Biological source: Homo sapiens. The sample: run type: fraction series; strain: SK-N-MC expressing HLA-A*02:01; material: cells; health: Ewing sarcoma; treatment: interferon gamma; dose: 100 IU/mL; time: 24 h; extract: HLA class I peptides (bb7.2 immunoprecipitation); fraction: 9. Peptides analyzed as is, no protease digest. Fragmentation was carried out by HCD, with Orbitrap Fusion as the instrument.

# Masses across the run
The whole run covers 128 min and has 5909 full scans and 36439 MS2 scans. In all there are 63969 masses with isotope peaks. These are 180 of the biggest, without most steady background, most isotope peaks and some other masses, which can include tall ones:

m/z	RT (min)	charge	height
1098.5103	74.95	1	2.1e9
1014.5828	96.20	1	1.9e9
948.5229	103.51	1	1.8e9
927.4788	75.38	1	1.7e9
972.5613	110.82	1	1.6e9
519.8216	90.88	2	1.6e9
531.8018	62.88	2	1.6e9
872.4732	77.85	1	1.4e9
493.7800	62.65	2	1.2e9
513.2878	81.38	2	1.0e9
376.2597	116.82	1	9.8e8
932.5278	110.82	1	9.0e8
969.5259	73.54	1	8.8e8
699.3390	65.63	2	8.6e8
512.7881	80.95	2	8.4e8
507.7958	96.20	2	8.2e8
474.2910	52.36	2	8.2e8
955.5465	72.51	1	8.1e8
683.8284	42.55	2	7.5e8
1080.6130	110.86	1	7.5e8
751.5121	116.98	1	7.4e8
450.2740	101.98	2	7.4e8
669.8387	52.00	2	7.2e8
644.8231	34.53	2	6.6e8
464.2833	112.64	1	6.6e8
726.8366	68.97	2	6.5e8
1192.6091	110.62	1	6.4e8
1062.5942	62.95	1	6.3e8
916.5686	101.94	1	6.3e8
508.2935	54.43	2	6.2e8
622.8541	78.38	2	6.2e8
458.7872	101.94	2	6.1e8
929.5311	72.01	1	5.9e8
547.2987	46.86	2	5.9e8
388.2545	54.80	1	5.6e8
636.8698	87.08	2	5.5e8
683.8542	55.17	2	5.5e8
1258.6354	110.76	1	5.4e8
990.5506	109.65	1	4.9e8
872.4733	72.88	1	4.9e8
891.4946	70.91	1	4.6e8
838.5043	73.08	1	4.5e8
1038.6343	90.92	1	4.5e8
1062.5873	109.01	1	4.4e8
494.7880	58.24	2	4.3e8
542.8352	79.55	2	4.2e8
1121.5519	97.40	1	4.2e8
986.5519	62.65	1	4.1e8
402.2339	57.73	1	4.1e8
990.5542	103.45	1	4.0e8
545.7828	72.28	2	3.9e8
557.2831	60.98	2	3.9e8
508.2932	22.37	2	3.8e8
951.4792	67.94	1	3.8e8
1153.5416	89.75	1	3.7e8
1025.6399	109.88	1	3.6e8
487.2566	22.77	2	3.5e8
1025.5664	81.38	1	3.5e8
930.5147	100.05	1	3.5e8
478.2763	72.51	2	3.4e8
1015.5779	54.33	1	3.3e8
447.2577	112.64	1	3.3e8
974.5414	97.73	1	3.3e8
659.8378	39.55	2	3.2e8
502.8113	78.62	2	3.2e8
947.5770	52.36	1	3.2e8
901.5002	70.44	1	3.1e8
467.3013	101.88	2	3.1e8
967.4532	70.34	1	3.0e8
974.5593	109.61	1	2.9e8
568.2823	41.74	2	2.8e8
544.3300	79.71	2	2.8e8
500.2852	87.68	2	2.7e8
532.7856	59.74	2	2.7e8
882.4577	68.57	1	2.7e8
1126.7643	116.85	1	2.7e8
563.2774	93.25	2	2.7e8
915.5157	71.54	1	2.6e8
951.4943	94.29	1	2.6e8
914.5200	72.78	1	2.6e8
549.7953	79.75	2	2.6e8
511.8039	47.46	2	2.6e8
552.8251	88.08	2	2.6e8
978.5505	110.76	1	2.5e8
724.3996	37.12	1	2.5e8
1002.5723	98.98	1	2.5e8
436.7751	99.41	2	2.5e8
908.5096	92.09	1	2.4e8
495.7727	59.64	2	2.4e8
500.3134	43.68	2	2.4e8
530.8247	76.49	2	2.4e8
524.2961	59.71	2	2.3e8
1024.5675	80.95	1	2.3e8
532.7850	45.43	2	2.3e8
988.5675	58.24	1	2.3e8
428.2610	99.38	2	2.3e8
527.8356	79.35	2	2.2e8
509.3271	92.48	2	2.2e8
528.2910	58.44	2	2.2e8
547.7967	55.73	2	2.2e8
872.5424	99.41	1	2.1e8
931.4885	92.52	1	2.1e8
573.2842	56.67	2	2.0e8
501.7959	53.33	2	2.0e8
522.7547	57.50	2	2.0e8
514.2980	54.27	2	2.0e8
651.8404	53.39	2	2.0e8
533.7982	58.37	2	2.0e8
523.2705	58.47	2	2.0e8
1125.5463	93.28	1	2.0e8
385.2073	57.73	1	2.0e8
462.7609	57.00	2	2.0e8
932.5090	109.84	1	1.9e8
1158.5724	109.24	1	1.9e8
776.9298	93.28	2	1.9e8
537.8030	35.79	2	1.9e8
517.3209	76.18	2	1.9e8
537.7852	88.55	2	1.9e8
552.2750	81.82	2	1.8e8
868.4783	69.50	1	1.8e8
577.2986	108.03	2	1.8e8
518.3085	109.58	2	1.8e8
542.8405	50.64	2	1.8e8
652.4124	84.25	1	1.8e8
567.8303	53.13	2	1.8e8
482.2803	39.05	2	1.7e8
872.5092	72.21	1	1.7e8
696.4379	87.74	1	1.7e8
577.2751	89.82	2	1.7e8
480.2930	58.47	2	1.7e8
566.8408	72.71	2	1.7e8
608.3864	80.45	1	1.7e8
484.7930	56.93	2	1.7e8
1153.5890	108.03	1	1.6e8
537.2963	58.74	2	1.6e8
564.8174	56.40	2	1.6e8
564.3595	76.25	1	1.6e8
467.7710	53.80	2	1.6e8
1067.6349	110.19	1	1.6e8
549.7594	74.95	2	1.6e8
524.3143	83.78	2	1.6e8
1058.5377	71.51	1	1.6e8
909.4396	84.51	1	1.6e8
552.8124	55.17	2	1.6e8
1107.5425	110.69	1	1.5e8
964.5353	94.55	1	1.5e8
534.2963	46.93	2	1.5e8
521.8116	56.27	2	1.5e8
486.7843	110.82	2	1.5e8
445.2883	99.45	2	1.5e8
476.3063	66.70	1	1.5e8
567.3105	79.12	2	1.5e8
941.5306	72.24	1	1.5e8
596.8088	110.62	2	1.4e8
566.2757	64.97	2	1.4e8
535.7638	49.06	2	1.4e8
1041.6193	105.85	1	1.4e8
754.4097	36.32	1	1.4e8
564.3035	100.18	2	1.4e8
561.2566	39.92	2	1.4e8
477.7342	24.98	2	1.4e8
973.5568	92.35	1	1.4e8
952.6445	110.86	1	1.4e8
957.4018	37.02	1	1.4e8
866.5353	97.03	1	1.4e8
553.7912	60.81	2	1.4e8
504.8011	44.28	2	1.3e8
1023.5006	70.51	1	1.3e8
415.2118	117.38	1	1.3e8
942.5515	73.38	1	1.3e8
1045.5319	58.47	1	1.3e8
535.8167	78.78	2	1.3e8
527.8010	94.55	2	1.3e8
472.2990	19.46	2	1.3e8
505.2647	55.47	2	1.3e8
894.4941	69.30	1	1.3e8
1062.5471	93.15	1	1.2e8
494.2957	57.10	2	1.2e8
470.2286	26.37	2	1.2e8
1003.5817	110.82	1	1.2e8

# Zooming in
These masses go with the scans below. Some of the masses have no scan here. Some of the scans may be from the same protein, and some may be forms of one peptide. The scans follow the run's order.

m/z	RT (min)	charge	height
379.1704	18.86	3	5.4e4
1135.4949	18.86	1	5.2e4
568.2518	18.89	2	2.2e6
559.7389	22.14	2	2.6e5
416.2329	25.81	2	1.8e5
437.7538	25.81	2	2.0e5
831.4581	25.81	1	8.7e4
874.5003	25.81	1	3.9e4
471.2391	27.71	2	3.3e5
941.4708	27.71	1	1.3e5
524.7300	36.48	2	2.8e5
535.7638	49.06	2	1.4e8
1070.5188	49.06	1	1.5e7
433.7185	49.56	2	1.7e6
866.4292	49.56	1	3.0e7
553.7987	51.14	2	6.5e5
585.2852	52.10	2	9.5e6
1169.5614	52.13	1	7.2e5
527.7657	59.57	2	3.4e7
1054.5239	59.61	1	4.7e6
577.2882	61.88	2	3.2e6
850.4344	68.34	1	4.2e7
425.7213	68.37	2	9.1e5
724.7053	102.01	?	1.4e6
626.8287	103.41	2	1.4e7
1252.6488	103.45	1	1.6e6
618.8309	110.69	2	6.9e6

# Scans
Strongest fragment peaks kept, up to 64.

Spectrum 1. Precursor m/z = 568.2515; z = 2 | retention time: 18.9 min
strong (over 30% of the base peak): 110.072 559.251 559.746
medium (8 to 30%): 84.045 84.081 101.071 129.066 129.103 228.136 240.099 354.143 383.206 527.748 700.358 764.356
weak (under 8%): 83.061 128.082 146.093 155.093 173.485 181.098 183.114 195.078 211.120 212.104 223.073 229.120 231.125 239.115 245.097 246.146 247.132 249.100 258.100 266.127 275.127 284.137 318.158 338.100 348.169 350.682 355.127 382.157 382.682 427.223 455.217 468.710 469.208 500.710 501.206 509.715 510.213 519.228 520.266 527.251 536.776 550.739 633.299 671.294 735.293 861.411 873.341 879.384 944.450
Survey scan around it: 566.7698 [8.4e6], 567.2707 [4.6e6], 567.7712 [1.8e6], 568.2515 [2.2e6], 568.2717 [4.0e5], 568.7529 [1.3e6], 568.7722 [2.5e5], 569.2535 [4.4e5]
What each peak is:
- 246.146: y2
- 383.206: y3
- 520.266: y4
- 764.356: y6
- 382.682: y6^2+
- 879.384: y7
- 469.208: b4
- 509.715: b8^2+
- 228.136: y2-H2O
- 229.120: y2-NH3
- 700.358: y6-CH4SO
- 350.682: y6-CH4SO^2+
- 239.115: b2-H2O
- 240.099: b2-NH3
- 354.143: b3-H2O
- 355.127: b3-NH3
- 735.293: b6-H2O
- 873.341: b7-NH3
- 500.710: b8-H2O^2+
- 501.206: b8-NH3^2+
- 101.071: a1
- 559.251: p-H2O^2+
- 559.746: p-NH3^2+
- 245.097: internal PM(ox)
- 247.132: internal HH-CO
- 266.127: internal HQ
- 275.127: internal HH
- 382.157: internal PM(ox)H
- 84.045: immonium Q-NH3
- 110.072: immonium H
Peptide call: QQDPM(ox)HHQV (confidence 99%)
Source protein: SR-related and CTD-associated factor 4 (SCAF4, O95104)

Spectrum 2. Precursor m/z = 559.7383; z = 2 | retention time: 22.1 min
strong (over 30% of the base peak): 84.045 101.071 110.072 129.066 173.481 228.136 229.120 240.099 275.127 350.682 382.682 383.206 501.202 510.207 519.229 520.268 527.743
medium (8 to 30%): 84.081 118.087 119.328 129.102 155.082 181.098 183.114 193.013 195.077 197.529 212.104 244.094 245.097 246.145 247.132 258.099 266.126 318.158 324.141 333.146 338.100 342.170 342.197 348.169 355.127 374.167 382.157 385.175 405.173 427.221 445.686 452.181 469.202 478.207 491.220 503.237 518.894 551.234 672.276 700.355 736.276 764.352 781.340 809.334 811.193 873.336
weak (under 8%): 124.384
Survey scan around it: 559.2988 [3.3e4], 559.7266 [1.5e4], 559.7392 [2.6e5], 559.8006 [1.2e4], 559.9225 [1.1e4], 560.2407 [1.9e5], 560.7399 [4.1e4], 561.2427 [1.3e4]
Against scan 1, this peptide measures about 17.03 Da lighter. The peaks in common include that scan's y2, y3, y4, y6 and y6^2+. Moved by the same mass, divided by the ion's charge: that scan's b4 to 452.181, b8^2+ to 501.202.
What each peak is:
- 118.087: y1
- 246.145: y2
- 383.206: y3
- 520.268: y4
- 764.352: y6
- 382.682: y6^2+
- 240.099: b2
- 355.127: b3
- 452.181: b4
- 736.276: b6
- 873.336: b7
- 501.202: b8^2+
- 228.136: y2-H2O
- 229.120: y2-NH3
- 503.237: y4-NH3
- 700.355: y6-CH4SO
- 350.682: y6-CH4SO^2+
- 374.167: y6-NH3^2+
- 338.100: b3-NH3
- 672.276: b6-CH4SO
- 809.334: b7-CH4SO
- 84.045: a1
- 212.104: a2
- 527.743: p-CH4SO^2+
- 244.094: internal QD
- 245.097: internal PM(ox)
- 247.132: internal HH-CO
- 266.126: internal HQ
- 275.127: internal HH
- 382.157: internal PM(ox)H
- 101.071: immonium Q
- 110.072: immonium H
Peptide call: (pyro)-QQDPM(ox)HHQV (confidence 99%)
Source protein: SR-related and CTD-associated factor 4 (SCAF4, O95104)

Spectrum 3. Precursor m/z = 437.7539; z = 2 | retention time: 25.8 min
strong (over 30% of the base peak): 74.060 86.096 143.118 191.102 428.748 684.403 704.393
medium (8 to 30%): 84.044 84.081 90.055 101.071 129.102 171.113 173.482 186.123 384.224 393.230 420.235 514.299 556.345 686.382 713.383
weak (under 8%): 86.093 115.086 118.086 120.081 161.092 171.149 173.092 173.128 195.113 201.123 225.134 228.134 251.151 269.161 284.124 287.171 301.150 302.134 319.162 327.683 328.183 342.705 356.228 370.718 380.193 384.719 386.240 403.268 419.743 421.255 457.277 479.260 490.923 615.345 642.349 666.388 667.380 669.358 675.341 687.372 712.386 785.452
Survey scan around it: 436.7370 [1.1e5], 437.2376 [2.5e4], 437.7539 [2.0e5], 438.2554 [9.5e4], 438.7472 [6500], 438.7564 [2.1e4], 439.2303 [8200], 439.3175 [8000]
What each peak is:
- 90.055: y1
- 191.102: y2
- 319.162: y3
- 704.393: y7
- 171.113: b2
- 228.134: b3
- 356.228: b4
- 457.277: b5
- 556.345: b6
- 684.403: b7
- 342.705: b7^2+
- 785.452: b8
- 393.230: b8^2+
- 173.092: y2-H2O
- 301.150: y3-H2O
- 302.134: y3-NH3
- 686.382: y7-H2O
- 687.372: y7-NH3
- 666.388: b7-H2O
- 667.380: b7-NH3
- 384.224: b8-H2O^2+
- 384.719: b8-NH3^2+
- 143.118: a2
- 428.748: p-H2O^2+
- 173.128: internal TV-CO
- 186.123: internal GK
- 201.123: internal TV
- 269.161: internal GKT-H2O
- 287.171: internal GKT
- 386.240: internal GKTV
- 74.060: immonium T
- 84.044: immonium Q-NH3
- 84.081: immonium K-NH3
- 86.096: immonium L/I
- 101.071: immonium Q
Peptide call: GLGKTVQTA (confidence 95%)
Source protein: Chromodomain-helicase-DNA-binding protein 4 (CHD4, Q14839)

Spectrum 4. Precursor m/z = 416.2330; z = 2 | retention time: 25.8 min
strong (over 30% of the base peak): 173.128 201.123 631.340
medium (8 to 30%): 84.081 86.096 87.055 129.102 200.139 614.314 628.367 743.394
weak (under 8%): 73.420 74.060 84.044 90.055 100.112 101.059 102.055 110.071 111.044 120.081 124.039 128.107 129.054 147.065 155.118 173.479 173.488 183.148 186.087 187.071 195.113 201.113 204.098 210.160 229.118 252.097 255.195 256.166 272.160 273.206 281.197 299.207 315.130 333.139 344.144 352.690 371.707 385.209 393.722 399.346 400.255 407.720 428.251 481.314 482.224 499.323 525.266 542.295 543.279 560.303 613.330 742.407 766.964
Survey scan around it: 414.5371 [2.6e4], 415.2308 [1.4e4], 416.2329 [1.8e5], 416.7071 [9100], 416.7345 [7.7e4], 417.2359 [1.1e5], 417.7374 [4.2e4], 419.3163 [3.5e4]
What each peak is:
- 90.055: y1
- 204.098: y2
- 333.139: y3
- 560.303: y5
- 631.340: y6
- 201.123: b2
- 272.160: b3
- 400.255: b4
- 499.323: b5
- 628.367: b6
- 742.407: b7
- 371.707: b7^2+
- 186.087: y2-H2O
- 187.071: y2-NH3
- 315.130: y3-H2O
- 542.295: y5-H2O
- 543.279: y5-NH3
- 613.330: y6-H2O
- 614.314: y6-NH3
- 481.314: b5-H2O
- 173.128: a2
- 407.720: p-NH3^2+
- 200.139: internal AK
- 229.118: internal VE
- 299.207: internal AKV
- 428.251: internal AKVE
- 84.044: immonium E-H2O
- 84.081: immonium K-NH3
- 86.096: immonium L/I
- 87.055: immonium N
- 102.055: immonium E
Peptide call: SLAKVENA (confidence 99%)
Source protein: Translin-associated protein X (TSNAX, Q99598)

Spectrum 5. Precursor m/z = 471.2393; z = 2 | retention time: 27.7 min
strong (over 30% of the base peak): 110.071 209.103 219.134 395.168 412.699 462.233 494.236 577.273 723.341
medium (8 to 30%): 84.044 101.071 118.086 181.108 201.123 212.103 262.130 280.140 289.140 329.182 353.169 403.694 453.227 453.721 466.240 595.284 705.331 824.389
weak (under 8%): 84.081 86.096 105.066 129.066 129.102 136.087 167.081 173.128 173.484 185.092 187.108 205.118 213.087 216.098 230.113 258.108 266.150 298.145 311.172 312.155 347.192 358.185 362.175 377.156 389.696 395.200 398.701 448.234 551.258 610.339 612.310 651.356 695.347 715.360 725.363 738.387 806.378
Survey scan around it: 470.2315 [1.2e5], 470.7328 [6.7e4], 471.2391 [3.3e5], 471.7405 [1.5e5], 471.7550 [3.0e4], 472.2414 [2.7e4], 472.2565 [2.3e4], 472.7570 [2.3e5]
What each peak is:
- 118.086: y1
- 219.134: y2
- 347.192: y3
- 209.103: b2
- 280.140: b3
- 395.168: b4
- 494.236: b5
- 595.284: b6
- 298.145: b6^2+
- 723.341: b7
- 362.175: b7^2+
- 824.389: b8
- 412.699: b8^2+
- 201.123: y2-H2O
- 329.182: y3-H2O
- 715.360: y7-H2O
- 262.130: b3-H2O
- 377.156: b4-H2O
- 577.273: b6-H2O
- 289.140: b6-H2O^2+
- 705.331: b7-H2O
- 353.169: b7-H2O^2+
- 806.378: b8-H2O
- 403.694: b8-H2O^2+
- 181.108: a2
- 466.240: a5
- 695.347: a7
- 462.233: p-H2O^2+
- 212.103: internal TQ-H2O
- 230.113: internal TQ
- 258.108: internal AAD
- 84.044: immonium Q-NH3
- 101.071: immonium Q
- 110.071: immonium H
Peptide call: HAADVTQTV (confidence 99%)
Source protein: Dual specificity calcium/calmodulin-dependent 3',5'-cyclic nucleotide phosphodiesterase 1A (PDE1A, P54750) (or a close relative)

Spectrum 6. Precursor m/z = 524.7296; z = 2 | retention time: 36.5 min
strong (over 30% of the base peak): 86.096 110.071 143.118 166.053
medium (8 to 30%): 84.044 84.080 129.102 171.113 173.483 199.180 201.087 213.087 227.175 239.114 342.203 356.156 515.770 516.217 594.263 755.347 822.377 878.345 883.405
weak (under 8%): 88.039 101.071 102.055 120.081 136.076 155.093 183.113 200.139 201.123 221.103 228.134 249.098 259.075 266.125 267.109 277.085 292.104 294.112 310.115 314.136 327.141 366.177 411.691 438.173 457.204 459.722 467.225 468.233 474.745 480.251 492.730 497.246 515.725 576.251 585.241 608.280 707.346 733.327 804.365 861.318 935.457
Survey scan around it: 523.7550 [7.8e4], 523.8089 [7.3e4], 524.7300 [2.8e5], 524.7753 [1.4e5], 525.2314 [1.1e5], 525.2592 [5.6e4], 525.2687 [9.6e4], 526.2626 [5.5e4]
What each peak is:
- 166.053: y1
- 294.112: y2
- 878.345: y7
- 171.113: b2
- 228.134: b3
- 608.280: b6
- 755.347: b7
- 883.405: b8
- 102.055: y1-CH4SO
- 277.085: y2-NH3
- 861.318: y7-NH3
- 143.118: a2
- 200.139: a3
- 492.730: p-CH4SO^2+
- 515.725: p-H2O^2+
- 516.217: p-NH3^2+
- 266.125: internal HQ
- 310.115: internal GDH
- 438.173: internal GDHQ
- 84.044: immonium Q-NH3
- 86.096: immonium L/I
- 88.039: immonium D
- 101.071: immonium Q
- 110.071: immonium H
- 120.081: immonium F
Peptide call: GLGDHQFQM(ox) (confidence 99%)
Source protein: Condensin-2 complex subunit G2 (NCAPG2, Q86XI2)
Further peaks fit a co-eluting peptide: LLDIHTHEA (2+, m/z 524.78): b2 227.175, b3 342.203, y3 356.156, y4 457.204, y5 594.263, y6 707.346, y7 822.377, y8 935.457

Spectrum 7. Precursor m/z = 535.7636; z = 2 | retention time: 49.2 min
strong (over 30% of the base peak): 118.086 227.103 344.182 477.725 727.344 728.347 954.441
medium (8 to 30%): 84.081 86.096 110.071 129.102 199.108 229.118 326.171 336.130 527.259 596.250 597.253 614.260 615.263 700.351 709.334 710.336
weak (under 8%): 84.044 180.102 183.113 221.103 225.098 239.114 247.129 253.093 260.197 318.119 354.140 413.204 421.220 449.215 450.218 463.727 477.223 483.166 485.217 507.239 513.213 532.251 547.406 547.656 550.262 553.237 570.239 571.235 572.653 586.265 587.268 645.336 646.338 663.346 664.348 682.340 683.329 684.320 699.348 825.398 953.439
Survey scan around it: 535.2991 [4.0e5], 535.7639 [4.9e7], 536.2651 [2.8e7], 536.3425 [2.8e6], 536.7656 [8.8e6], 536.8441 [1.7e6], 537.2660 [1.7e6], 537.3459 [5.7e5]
What each peak is:
- 118.086: y1
- 247.129: y2
- 344.182: y3
- 513.213: b4
- 614.260: b5
- 727.344: b6
- 953.439: b8
- 477.223: b8^2+
- 229.118: y2-H2O
- 326.171: y3-H2O
- 449.215: b4-CH4SO
- 550.262: b5-CH4SO
- 596.250: b5-H2O
- 663.346: b6-CH4SO
- 709.334: b6-H2O
- 485.217: a4
- 586.265: a5
- 699.348: a6
- 336.130: internal DHT-H2O
- 354.140: internal DHT
- 84.044: immonium E-H2O
- 86.096: immonium L/I
- 110.071: immonium H
Peptide call: LM(ox)DHTIPEV (confidence 99%)
Source protein: Syntenin-1 (SDCBP, O00560)

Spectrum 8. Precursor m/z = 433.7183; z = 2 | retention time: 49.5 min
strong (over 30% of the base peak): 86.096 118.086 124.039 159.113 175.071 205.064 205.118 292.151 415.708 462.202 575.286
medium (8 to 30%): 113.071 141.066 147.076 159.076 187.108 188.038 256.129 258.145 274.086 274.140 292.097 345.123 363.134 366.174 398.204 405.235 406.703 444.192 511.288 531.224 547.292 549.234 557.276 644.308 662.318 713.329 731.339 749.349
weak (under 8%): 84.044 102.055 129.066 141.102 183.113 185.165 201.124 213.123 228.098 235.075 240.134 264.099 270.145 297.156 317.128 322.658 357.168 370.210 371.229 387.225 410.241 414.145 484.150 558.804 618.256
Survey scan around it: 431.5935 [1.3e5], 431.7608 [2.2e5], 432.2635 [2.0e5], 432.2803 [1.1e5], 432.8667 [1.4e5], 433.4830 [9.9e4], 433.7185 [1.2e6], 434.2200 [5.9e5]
What each peak is:
- 118.086: y1
- 205.118: y2
- 292.151: y3
- 405.235: y4
- 205.064: b2
- 292.097: b3
- 363.134: b4
- 462.202: b5
- 575.286: b6
- 662.318: b7
- 749.349: b8
- 187.108: y2-H2O
- 274.140: y3-H2O
- 387.225: y4-H2O
- 141.066: b2-CH4SO
- 228.098: b3-CH4SO
- 274.086: b3-H2O
- 345.123: b4-H2O
- 398.204: b5-CH4SO
- 444.192: b5-H2O
- 511.288: b6-CH4SO
- 557.276: b6-H2O
- 644.308: b7-H2O
- 731.339: b8-H2O
- 264.099: a3
- 547.292: a6
- 147.076: internal SS-CO
- 159.076: internal SA
- 175.071: internal SS
- 183.113: internal IS-H2O
- 201.124: internal IS
- 235.075: internal M(ox)S
- 240.134: internal SAV-H2O
- 258.145: internal SAV
- 371.229: internal SAVI
- 86.096: immonium L/I
Peptide call: GM(ox)SAVISSV (confidence 99%)
Source protein: E3 ubiquitin-protein ligase RNF139 (RNF139, Q8WU17)

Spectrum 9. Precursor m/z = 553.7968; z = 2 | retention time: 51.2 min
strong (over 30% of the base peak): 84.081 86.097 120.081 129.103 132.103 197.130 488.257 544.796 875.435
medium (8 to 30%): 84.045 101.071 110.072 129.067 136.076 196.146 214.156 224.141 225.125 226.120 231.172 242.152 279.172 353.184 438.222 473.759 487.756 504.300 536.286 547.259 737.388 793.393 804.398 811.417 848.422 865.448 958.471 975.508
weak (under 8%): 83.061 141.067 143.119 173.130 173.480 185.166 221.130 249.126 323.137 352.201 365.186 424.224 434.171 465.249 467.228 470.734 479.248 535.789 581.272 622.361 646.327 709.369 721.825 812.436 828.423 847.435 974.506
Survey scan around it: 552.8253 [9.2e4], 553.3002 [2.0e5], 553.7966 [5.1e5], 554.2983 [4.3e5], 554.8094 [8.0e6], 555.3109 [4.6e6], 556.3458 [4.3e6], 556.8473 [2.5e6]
What each peak is:
- 132.103: y1
- 279.172: y2
- 622.361: y5
- 737.388: y6
- 865.448: y7
- 242.152: b2
- 828.423: b7
- 488.257: b8^2+
- 847.435: y7-H2O
- 848.422: y7-NH3
- 424.224: y7-H2O^2+
- 224.141: b2-H2O
- 225.125: b2-NH3
- 352.201: b3-H2O
- 353.184: b3-NH3
- 467.228: b4-H2O
- 581.272: b5-H2O
- 709.369: b6-H2O
- 958.471: b8-NH3
- 479.248: b8-H2O^2+
- 101.071: a1
- 214.156: a2
- 544.796: p-H2O^2+
- 221.130: internal TF-CO
- 249.126: internal TF
- 84.045: immonium Q-NH3
- 84.081: immonium K-NH3
- 86.097: immonium L/I
- 120.081: immonium F
Peptide call: QLQDNKTFL (confidence 99%)
Source protein: Phosphatidylinositol-3-phosphatase SAC1 (SACM1L, Q9NTJ5)

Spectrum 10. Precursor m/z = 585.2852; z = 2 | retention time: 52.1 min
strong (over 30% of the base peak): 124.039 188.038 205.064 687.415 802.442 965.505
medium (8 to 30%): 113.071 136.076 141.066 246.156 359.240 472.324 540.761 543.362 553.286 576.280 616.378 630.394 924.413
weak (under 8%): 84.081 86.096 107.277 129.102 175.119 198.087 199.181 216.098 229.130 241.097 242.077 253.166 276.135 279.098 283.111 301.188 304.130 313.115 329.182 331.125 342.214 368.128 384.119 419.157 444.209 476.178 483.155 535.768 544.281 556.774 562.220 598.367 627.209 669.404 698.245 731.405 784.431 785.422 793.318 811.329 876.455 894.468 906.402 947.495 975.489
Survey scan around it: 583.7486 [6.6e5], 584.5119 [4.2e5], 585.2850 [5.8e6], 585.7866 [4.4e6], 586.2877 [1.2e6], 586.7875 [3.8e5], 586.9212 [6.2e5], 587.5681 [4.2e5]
What each peak is:
- 246.156: y2
- 359.240: y3
- 472.324: y4
- 543.362: y5
- 630.394: y6
- 687.415: y7
- 802.442: y8
- 965.505: y9
- 556.774: y10^2+
- 205.064: b2
- 368.128: b3
- 483.155: b4
- 627.209: b6
- 698.245: b7
- 811.329: b8
- 924.413: b9
- 540.761: b10^2+
- 229.130: y2-NH3
- 342.214: y3-NH3
- 669.404: y7-H2O
- 784.431: y8-H2O
- 785.422: y8-NH3
- 947.495: y9-H2O
- 141.066: b2-CH4SO
- 304.130: b3-CH4SO
- 419.157: b4-CH4SO
- 476.178: b5-CH4SO
- 793.318: b8-H2O
- 906.402: b9-H2O
- 553.286: p-CH4SO^2+
- 576.280: p-H2O^2+
- 198.087: internal GSA-H2O
- 216.098: internal GSA
- 279.098: internal YD
- 329.182: internal GSAL
- 331.125: internal DGSA
- 86.096: immonium L/I
- 136.076: immonium Y
Peptide call: GM(ox)YDGSALIRA (confidence 99%)
Source protein: Chromodomain-helicase-DNA-binding protein 4 (CHD4, Q14839)

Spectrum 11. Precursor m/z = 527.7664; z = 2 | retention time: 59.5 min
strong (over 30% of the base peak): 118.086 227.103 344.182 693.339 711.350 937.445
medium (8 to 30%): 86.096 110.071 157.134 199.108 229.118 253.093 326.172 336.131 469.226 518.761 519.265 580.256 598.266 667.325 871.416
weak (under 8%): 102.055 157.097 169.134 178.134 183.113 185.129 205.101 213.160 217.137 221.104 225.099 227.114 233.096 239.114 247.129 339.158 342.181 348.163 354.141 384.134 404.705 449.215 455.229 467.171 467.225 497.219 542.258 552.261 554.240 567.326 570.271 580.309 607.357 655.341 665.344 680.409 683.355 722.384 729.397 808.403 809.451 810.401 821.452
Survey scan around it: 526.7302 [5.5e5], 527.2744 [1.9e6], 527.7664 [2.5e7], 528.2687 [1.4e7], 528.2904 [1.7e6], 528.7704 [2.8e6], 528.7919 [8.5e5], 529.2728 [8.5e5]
Relative to scan 7, the neutral mass is about 15.99 Da lighter. Shared peaks include scan 7's y1, y2 and y3. Shifted by that mass, divided by the ion's charge: scan 7's b4 to 497.219, b5 to 598.266, b6 to 711.350, b8 to 937.445, b8^2+ to 469.226.
What each peak is:
- 118.086: y1
- 247.129: y2
- 344.182: y3
- 810.401: y7
- 497.219: b4
- 598.266: b5
- 711.350: b6
- 808.403: b7
- 404.705: b7^2+
- 937.445: b8
- 469.226: b8^2+
- 229.118: y2-H2O
- 326.172: y3-H2O
- 580.256: b5-H2O
- 693.339: b6-H2O
- 217.137: a2
- 570.271: a5
- 683.355: a6
- 518.761: p-H2O^2+
- 199.108: internal PE-CO
- 221.104: internal HT-H2O
- 225.099: internal DH-CO
- 227.103: internal PE
- 239.114: internal HT
- 253.093: internal DH
- 336.131: internal DHT-H2O
- 354.141: internal DHT
- 384.134: internal MDH
- 467.225: internal DHTI
- 86.096: immonium L/I
- 102.055: immonium E
- 110.071: immonium H
- 519.265: p-H2O^2+ iso1
Peptide call: LMDHTIPEV (confidence 99%)
Source protein: Syntenin-1 (SDCBP, O00560)

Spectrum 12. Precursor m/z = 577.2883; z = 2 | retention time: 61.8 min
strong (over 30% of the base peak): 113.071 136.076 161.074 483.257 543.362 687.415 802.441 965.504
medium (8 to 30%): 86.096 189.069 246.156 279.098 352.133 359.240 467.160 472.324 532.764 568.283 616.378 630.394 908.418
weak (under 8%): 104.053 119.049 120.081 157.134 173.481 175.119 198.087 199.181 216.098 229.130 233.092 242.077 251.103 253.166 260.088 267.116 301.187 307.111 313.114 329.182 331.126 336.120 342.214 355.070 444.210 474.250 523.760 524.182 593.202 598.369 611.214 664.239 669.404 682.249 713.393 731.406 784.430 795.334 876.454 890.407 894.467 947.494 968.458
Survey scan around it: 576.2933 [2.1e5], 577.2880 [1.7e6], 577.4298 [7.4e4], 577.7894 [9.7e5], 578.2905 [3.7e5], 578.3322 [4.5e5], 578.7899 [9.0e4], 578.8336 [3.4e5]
Against scan 10, the neutral mass is about 15.99 Da lighter. The peaks in common include scan 10's y2, y3, y4, y5, y6, y7, y8 and y9. Shifted by that mass: that scan's b2 to 189.069, b3 to 352.133, b4 to 467.160, b6 to 611.214, b7 to 682.249.
What each peak is:
- 246.156: y2
- 359.240: y3
- 472.324: y4
- 543.362: y5
- 630.394: y6
- 687.415: y7
- 802.441: y8
- 965.504: y9
- 483.257: y9^2+
- 189.069: b2
- 352.133: b3
- 467.160: b4
- 524.182: b5
- 611.214: b6
- 682.249: b7
- 795.334: b8
- 908.418: b9
- 532.764: b10^2+
- 229.130: y2-NH3
- 342.214: y3-NH3
- 669.404: y7-H2O
- 784.430: y8-H2O
- 947.494: y9-H2O
- 474.250: y9-H2O^2+
- 593.202: b6-H2O
- 664.239: b7-H2O
- 890.407: b9-H2O
- 523.760: b10-H2O^2+
- 161.074: a2
- 568.283: p-H2O^2+
- 198.087: internal GSA-H2O
- 216.098: internal GSA
- 242.077: internal DGS-H2O
- 251.103: internal YD-CO
- 260.088: internal DGS
- 279.098: internal YD
- 329.182: internal GSAL
- 331.126: internal DGSA
- 336.120: internal YDG
- 86.096: immonium L/I
- 104.053: immonium M
- 136.076: immonium Y
Peptide call: GMYDGSALIRA (confidence 99%)
Source protein: Chromodomain-helicase-DNA-binding protein 4 (CHD4, Q14839)

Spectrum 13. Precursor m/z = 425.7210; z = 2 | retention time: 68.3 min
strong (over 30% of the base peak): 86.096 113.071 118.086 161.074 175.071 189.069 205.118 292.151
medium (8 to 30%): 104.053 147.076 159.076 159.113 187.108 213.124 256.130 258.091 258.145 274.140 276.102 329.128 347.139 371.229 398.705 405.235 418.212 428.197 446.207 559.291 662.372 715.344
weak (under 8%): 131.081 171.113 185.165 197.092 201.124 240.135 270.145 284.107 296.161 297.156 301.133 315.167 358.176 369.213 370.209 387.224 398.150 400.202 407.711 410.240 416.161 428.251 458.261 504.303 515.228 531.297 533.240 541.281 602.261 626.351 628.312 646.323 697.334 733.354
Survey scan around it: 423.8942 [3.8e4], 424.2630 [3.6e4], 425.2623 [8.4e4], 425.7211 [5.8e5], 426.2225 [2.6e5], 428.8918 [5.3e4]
Against scan 8, the neutral mass is about 15.99 Da lighter. Recurring here: scan 8's y1, y2, y3 and y4. Moved by the same mass: that scan's b2 to 189.069, b3 to 276.102, b4 to 347.139, b5 to 446.207, b6 to 559.291.
What each peak is:
- 118.086: y1
- 205.118: y2
- 292.151: y3
- 405.235: y4
- 504.303: y5
- 662.372: y7
- 189.069: b2
- 276.102: b3
- 347.139: b4
- 446.207: b5
- 559.291: b6
- 646.323: b7
- 733.354: b8
- 187.108: y2-H2O
- 274.140: y3-H2O
- 387.224: y4-H2O
- 258.091: b3-H2O
- 329.128: b4-H2O
- 428.197: b5-H2O
- 541.281: b6-H2O
- 628.312: b7-H2O
- 715.344: b8-H2O
- 161.074: a2
- 418.212: a5
- 531.297: a6
- 131.081: internal SA-CO
- 147.076: internal SS-CO
- 159.076: internal SA
- 171.113: internal AV
- 175.071: internal SS
- 201.124: internal IS
- 240.135: internal SAV-H2O
- 258.145: internal SAV
- 371.229: internal SAVI
- 86.096: immonium L/I
- 104.053: immonium M
Peptide call: GMSAVISSV (confidence 99%)
Source protein: E3 ubiquitin-protein ligase RNF139 (RNF139, Q8WU17)

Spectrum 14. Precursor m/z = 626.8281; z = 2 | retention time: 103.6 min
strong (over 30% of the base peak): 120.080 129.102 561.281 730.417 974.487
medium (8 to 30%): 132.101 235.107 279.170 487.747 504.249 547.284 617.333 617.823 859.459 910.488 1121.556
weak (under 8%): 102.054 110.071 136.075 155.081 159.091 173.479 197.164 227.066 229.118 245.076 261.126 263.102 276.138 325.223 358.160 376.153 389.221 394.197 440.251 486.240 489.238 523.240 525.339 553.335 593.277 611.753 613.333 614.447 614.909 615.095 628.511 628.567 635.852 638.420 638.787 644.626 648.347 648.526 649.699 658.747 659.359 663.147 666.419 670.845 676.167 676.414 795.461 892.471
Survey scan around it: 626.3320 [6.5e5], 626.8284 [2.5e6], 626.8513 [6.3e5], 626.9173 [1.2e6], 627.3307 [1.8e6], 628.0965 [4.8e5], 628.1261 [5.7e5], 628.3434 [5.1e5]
What each peak is:
- 132.101: y1
- 279.170: y2
- 394.197: y3
- 523.240: y4
- 276.138: b2
- 389.221: b3
- 504.249: b4
- 617.333: b5
- 730.417: b6
- 859.459: b7
- 974.487: b8
- 487.747: b8^2+
- 1121.556: b9
- 561.281: b9^2+
- 325.223: b3-CH4SO
- 440.251: b4-CH4SO
- 486.240: b4-H2O
- 553.335: b5-CH4SO
- 666.419: b6-CH4SO
- 795.461: b7-CH4SO
- 910.488: b8-CH4SO
- 617.823: p-H2O^2+
- 227.066: internal ED-H2O
- 229.118: internal LD
- 235.107: internal DF-CO
- 245.076: internal ED
- 261.126: internal M(ox)L
- 263.102: internal DF
- 358.160: internal LED
- 376.153: internal M(ox)LD
- 489.238: internal M(ox)LDL
- 102.054: immonium E
- 120.080: immonium F
Peptide call: KM(ox)LDLLEDFL (confidence 99%)
Source protein: Chromodomain-helicase-DNA-binding protein 4 (CHD4, Q14839) (or a close relative)

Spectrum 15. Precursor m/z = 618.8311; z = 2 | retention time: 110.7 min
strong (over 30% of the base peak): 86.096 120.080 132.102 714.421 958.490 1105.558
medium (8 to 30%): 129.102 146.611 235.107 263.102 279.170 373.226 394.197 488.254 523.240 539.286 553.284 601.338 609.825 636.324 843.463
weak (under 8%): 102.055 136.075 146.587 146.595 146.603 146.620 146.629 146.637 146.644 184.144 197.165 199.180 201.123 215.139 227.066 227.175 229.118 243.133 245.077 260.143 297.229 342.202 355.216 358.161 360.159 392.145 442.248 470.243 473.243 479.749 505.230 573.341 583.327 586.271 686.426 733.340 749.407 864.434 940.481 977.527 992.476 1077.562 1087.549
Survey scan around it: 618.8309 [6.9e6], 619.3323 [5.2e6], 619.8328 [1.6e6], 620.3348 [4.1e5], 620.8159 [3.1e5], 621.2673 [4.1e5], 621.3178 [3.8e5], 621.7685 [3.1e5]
Compared with scan 14, the neutral mass is about 15.99 Da lighter. Recurring here: scan 14's y1, y2, y3 and y4. Shifted by that mass: that scan's b2 to 260.143, b3 to 373.226, b4 to 488.254, b5 to 601.338, b6 to 714.421.
What each peak is:
- 132.102: y1
- 279.170: y2
- 394.197: y3
- 523.240: y4
- 636.324: y5
- 749.407: y6
- 864.434: y7
- 977.527: y8
- 260.143: b2
- 373.226: b3
- 488.254: b4
- 601.338: b5
- 714.421: b6
- 843.463: b7
- 958.490: b8
- 479.749: b8^2+
- 1105.558: b9
- 553.284: b9^2+
- 505.230: y4-H2O
- 355.216: b3-H2O
- 470.243: b4-H2O
- 583.327: b5-H2O
- 940.481: b8-H2O
- 1087.549: b9-H2O
- 573.341: a5
- 686.426: a6
- 1077.562: a9
- 609.825: p-H2O^2+
- 199.180: internal LL-CO
- 201.123: internal LD-CO
- 215.139: internal LE-CO
- 227.066: internal ED-H2O
- 227.175: internal LL
- 229.118: internal LD
- 235.107: internal DF-CO
- 243.133: internal LE
- 245.077: internal ED
- 263.102: internal DF
- 342.202: internal LDL
- 358.161: internal LED
- 360.159: internal MLD
- 392.145: internal EDF
- 473.243: internal MLDL
- 86.096: immonium L/I
- 102.055: immonium E
- 120.080: immonium F
Peptide call: KMLDLLEDFL (confidence 99%)
Source protein: Chromodomain-helicase-DNA-binding protein 4 (CHD4, Q14839) (or a close relative)

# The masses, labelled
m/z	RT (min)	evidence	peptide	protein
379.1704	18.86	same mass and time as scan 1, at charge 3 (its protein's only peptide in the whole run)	QQDPM(ox)HHQV	SCAF4 (rests on one peptide)
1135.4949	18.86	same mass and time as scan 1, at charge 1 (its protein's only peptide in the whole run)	QQDPM(ox)HHQV	SCAF4 (rests on one peptide)
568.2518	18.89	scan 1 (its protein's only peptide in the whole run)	QQDPM(ox)HHQV	SCAF4 (rests on one peptide)
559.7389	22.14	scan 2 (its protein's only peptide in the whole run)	(pyro)-QQDPM(ox)HHQV	SCAF4 (rests on one peptide)
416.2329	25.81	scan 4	SLAKVENA	TSNAX
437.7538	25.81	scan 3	GLGKTVQTA	CHD4
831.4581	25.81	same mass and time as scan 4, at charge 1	SLAKVENA	TSNAX
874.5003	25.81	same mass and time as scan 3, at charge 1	GLGKTVQTA	CHD4
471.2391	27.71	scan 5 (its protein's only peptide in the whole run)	HAADVTQTV	PDE1A (or a close relative) (rests on one peptide)
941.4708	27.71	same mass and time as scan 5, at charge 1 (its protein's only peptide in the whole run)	HAADVTQTV	PDE1A (or a close relative) (rests on one peptide)
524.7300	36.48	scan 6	GLGDHQFQM(ox)	NCAPG2
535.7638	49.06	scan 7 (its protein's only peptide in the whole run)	LM(ox)DHTIPEV	SDCBP (rests on one peptide)
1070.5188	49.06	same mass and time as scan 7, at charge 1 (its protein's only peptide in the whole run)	LM(ox)DHTIPEV	SDCBP (rests on one peptide)
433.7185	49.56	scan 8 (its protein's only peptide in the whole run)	GM(ox)SAVISSV	RNF139 (rests on one peptide)
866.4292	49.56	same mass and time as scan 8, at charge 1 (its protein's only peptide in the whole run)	GM(ox)SAVISSV	RNF139 (rests on one peptide)
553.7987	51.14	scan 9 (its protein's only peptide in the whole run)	QLQDNKTFL	SACM1L (rests on one peptide)
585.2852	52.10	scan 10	GM(ox)YDGSALIRA	CHD4
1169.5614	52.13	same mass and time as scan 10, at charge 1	GM(ox)YDGSALIRA	CHD4
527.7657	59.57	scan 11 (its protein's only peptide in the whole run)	LMDHTIPEV	SDCBP (rests on one peptide)
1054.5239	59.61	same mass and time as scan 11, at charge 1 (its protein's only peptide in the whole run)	LMDHTIPEV	SDCBP (rests on one peptide)
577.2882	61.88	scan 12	GMYDGSALIRA	CHD4
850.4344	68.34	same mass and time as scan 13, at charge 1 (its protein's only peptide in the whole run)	GMSAVISSV	RNF139 (rests on one peptide)
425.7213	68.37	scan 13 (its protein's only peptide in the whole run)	GMSAVISSV	RNF139 (rests on one peptide)
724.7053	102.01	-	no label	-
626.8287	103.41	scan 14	KM(ox)LDLLEDFL	CHD4 (or a close relative)
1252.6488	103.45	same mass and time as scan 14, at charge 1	KM(ox)LDLLEDFL	CHD4 (or a close relative)
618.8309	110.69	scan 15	KMLDLLEDFL	CHD4 (or a close relative)

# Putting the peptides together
- Scans 3, 10, 12, 14 and 15: 3 peptides of Chromodomain-helicase-DNA-binding protein 4 (CHD4, Q14839). These scans cover residues 754-762, 1038-1048 and 1077-1086 of its 1912 residues. 1 of the peptides could also come from a close relative.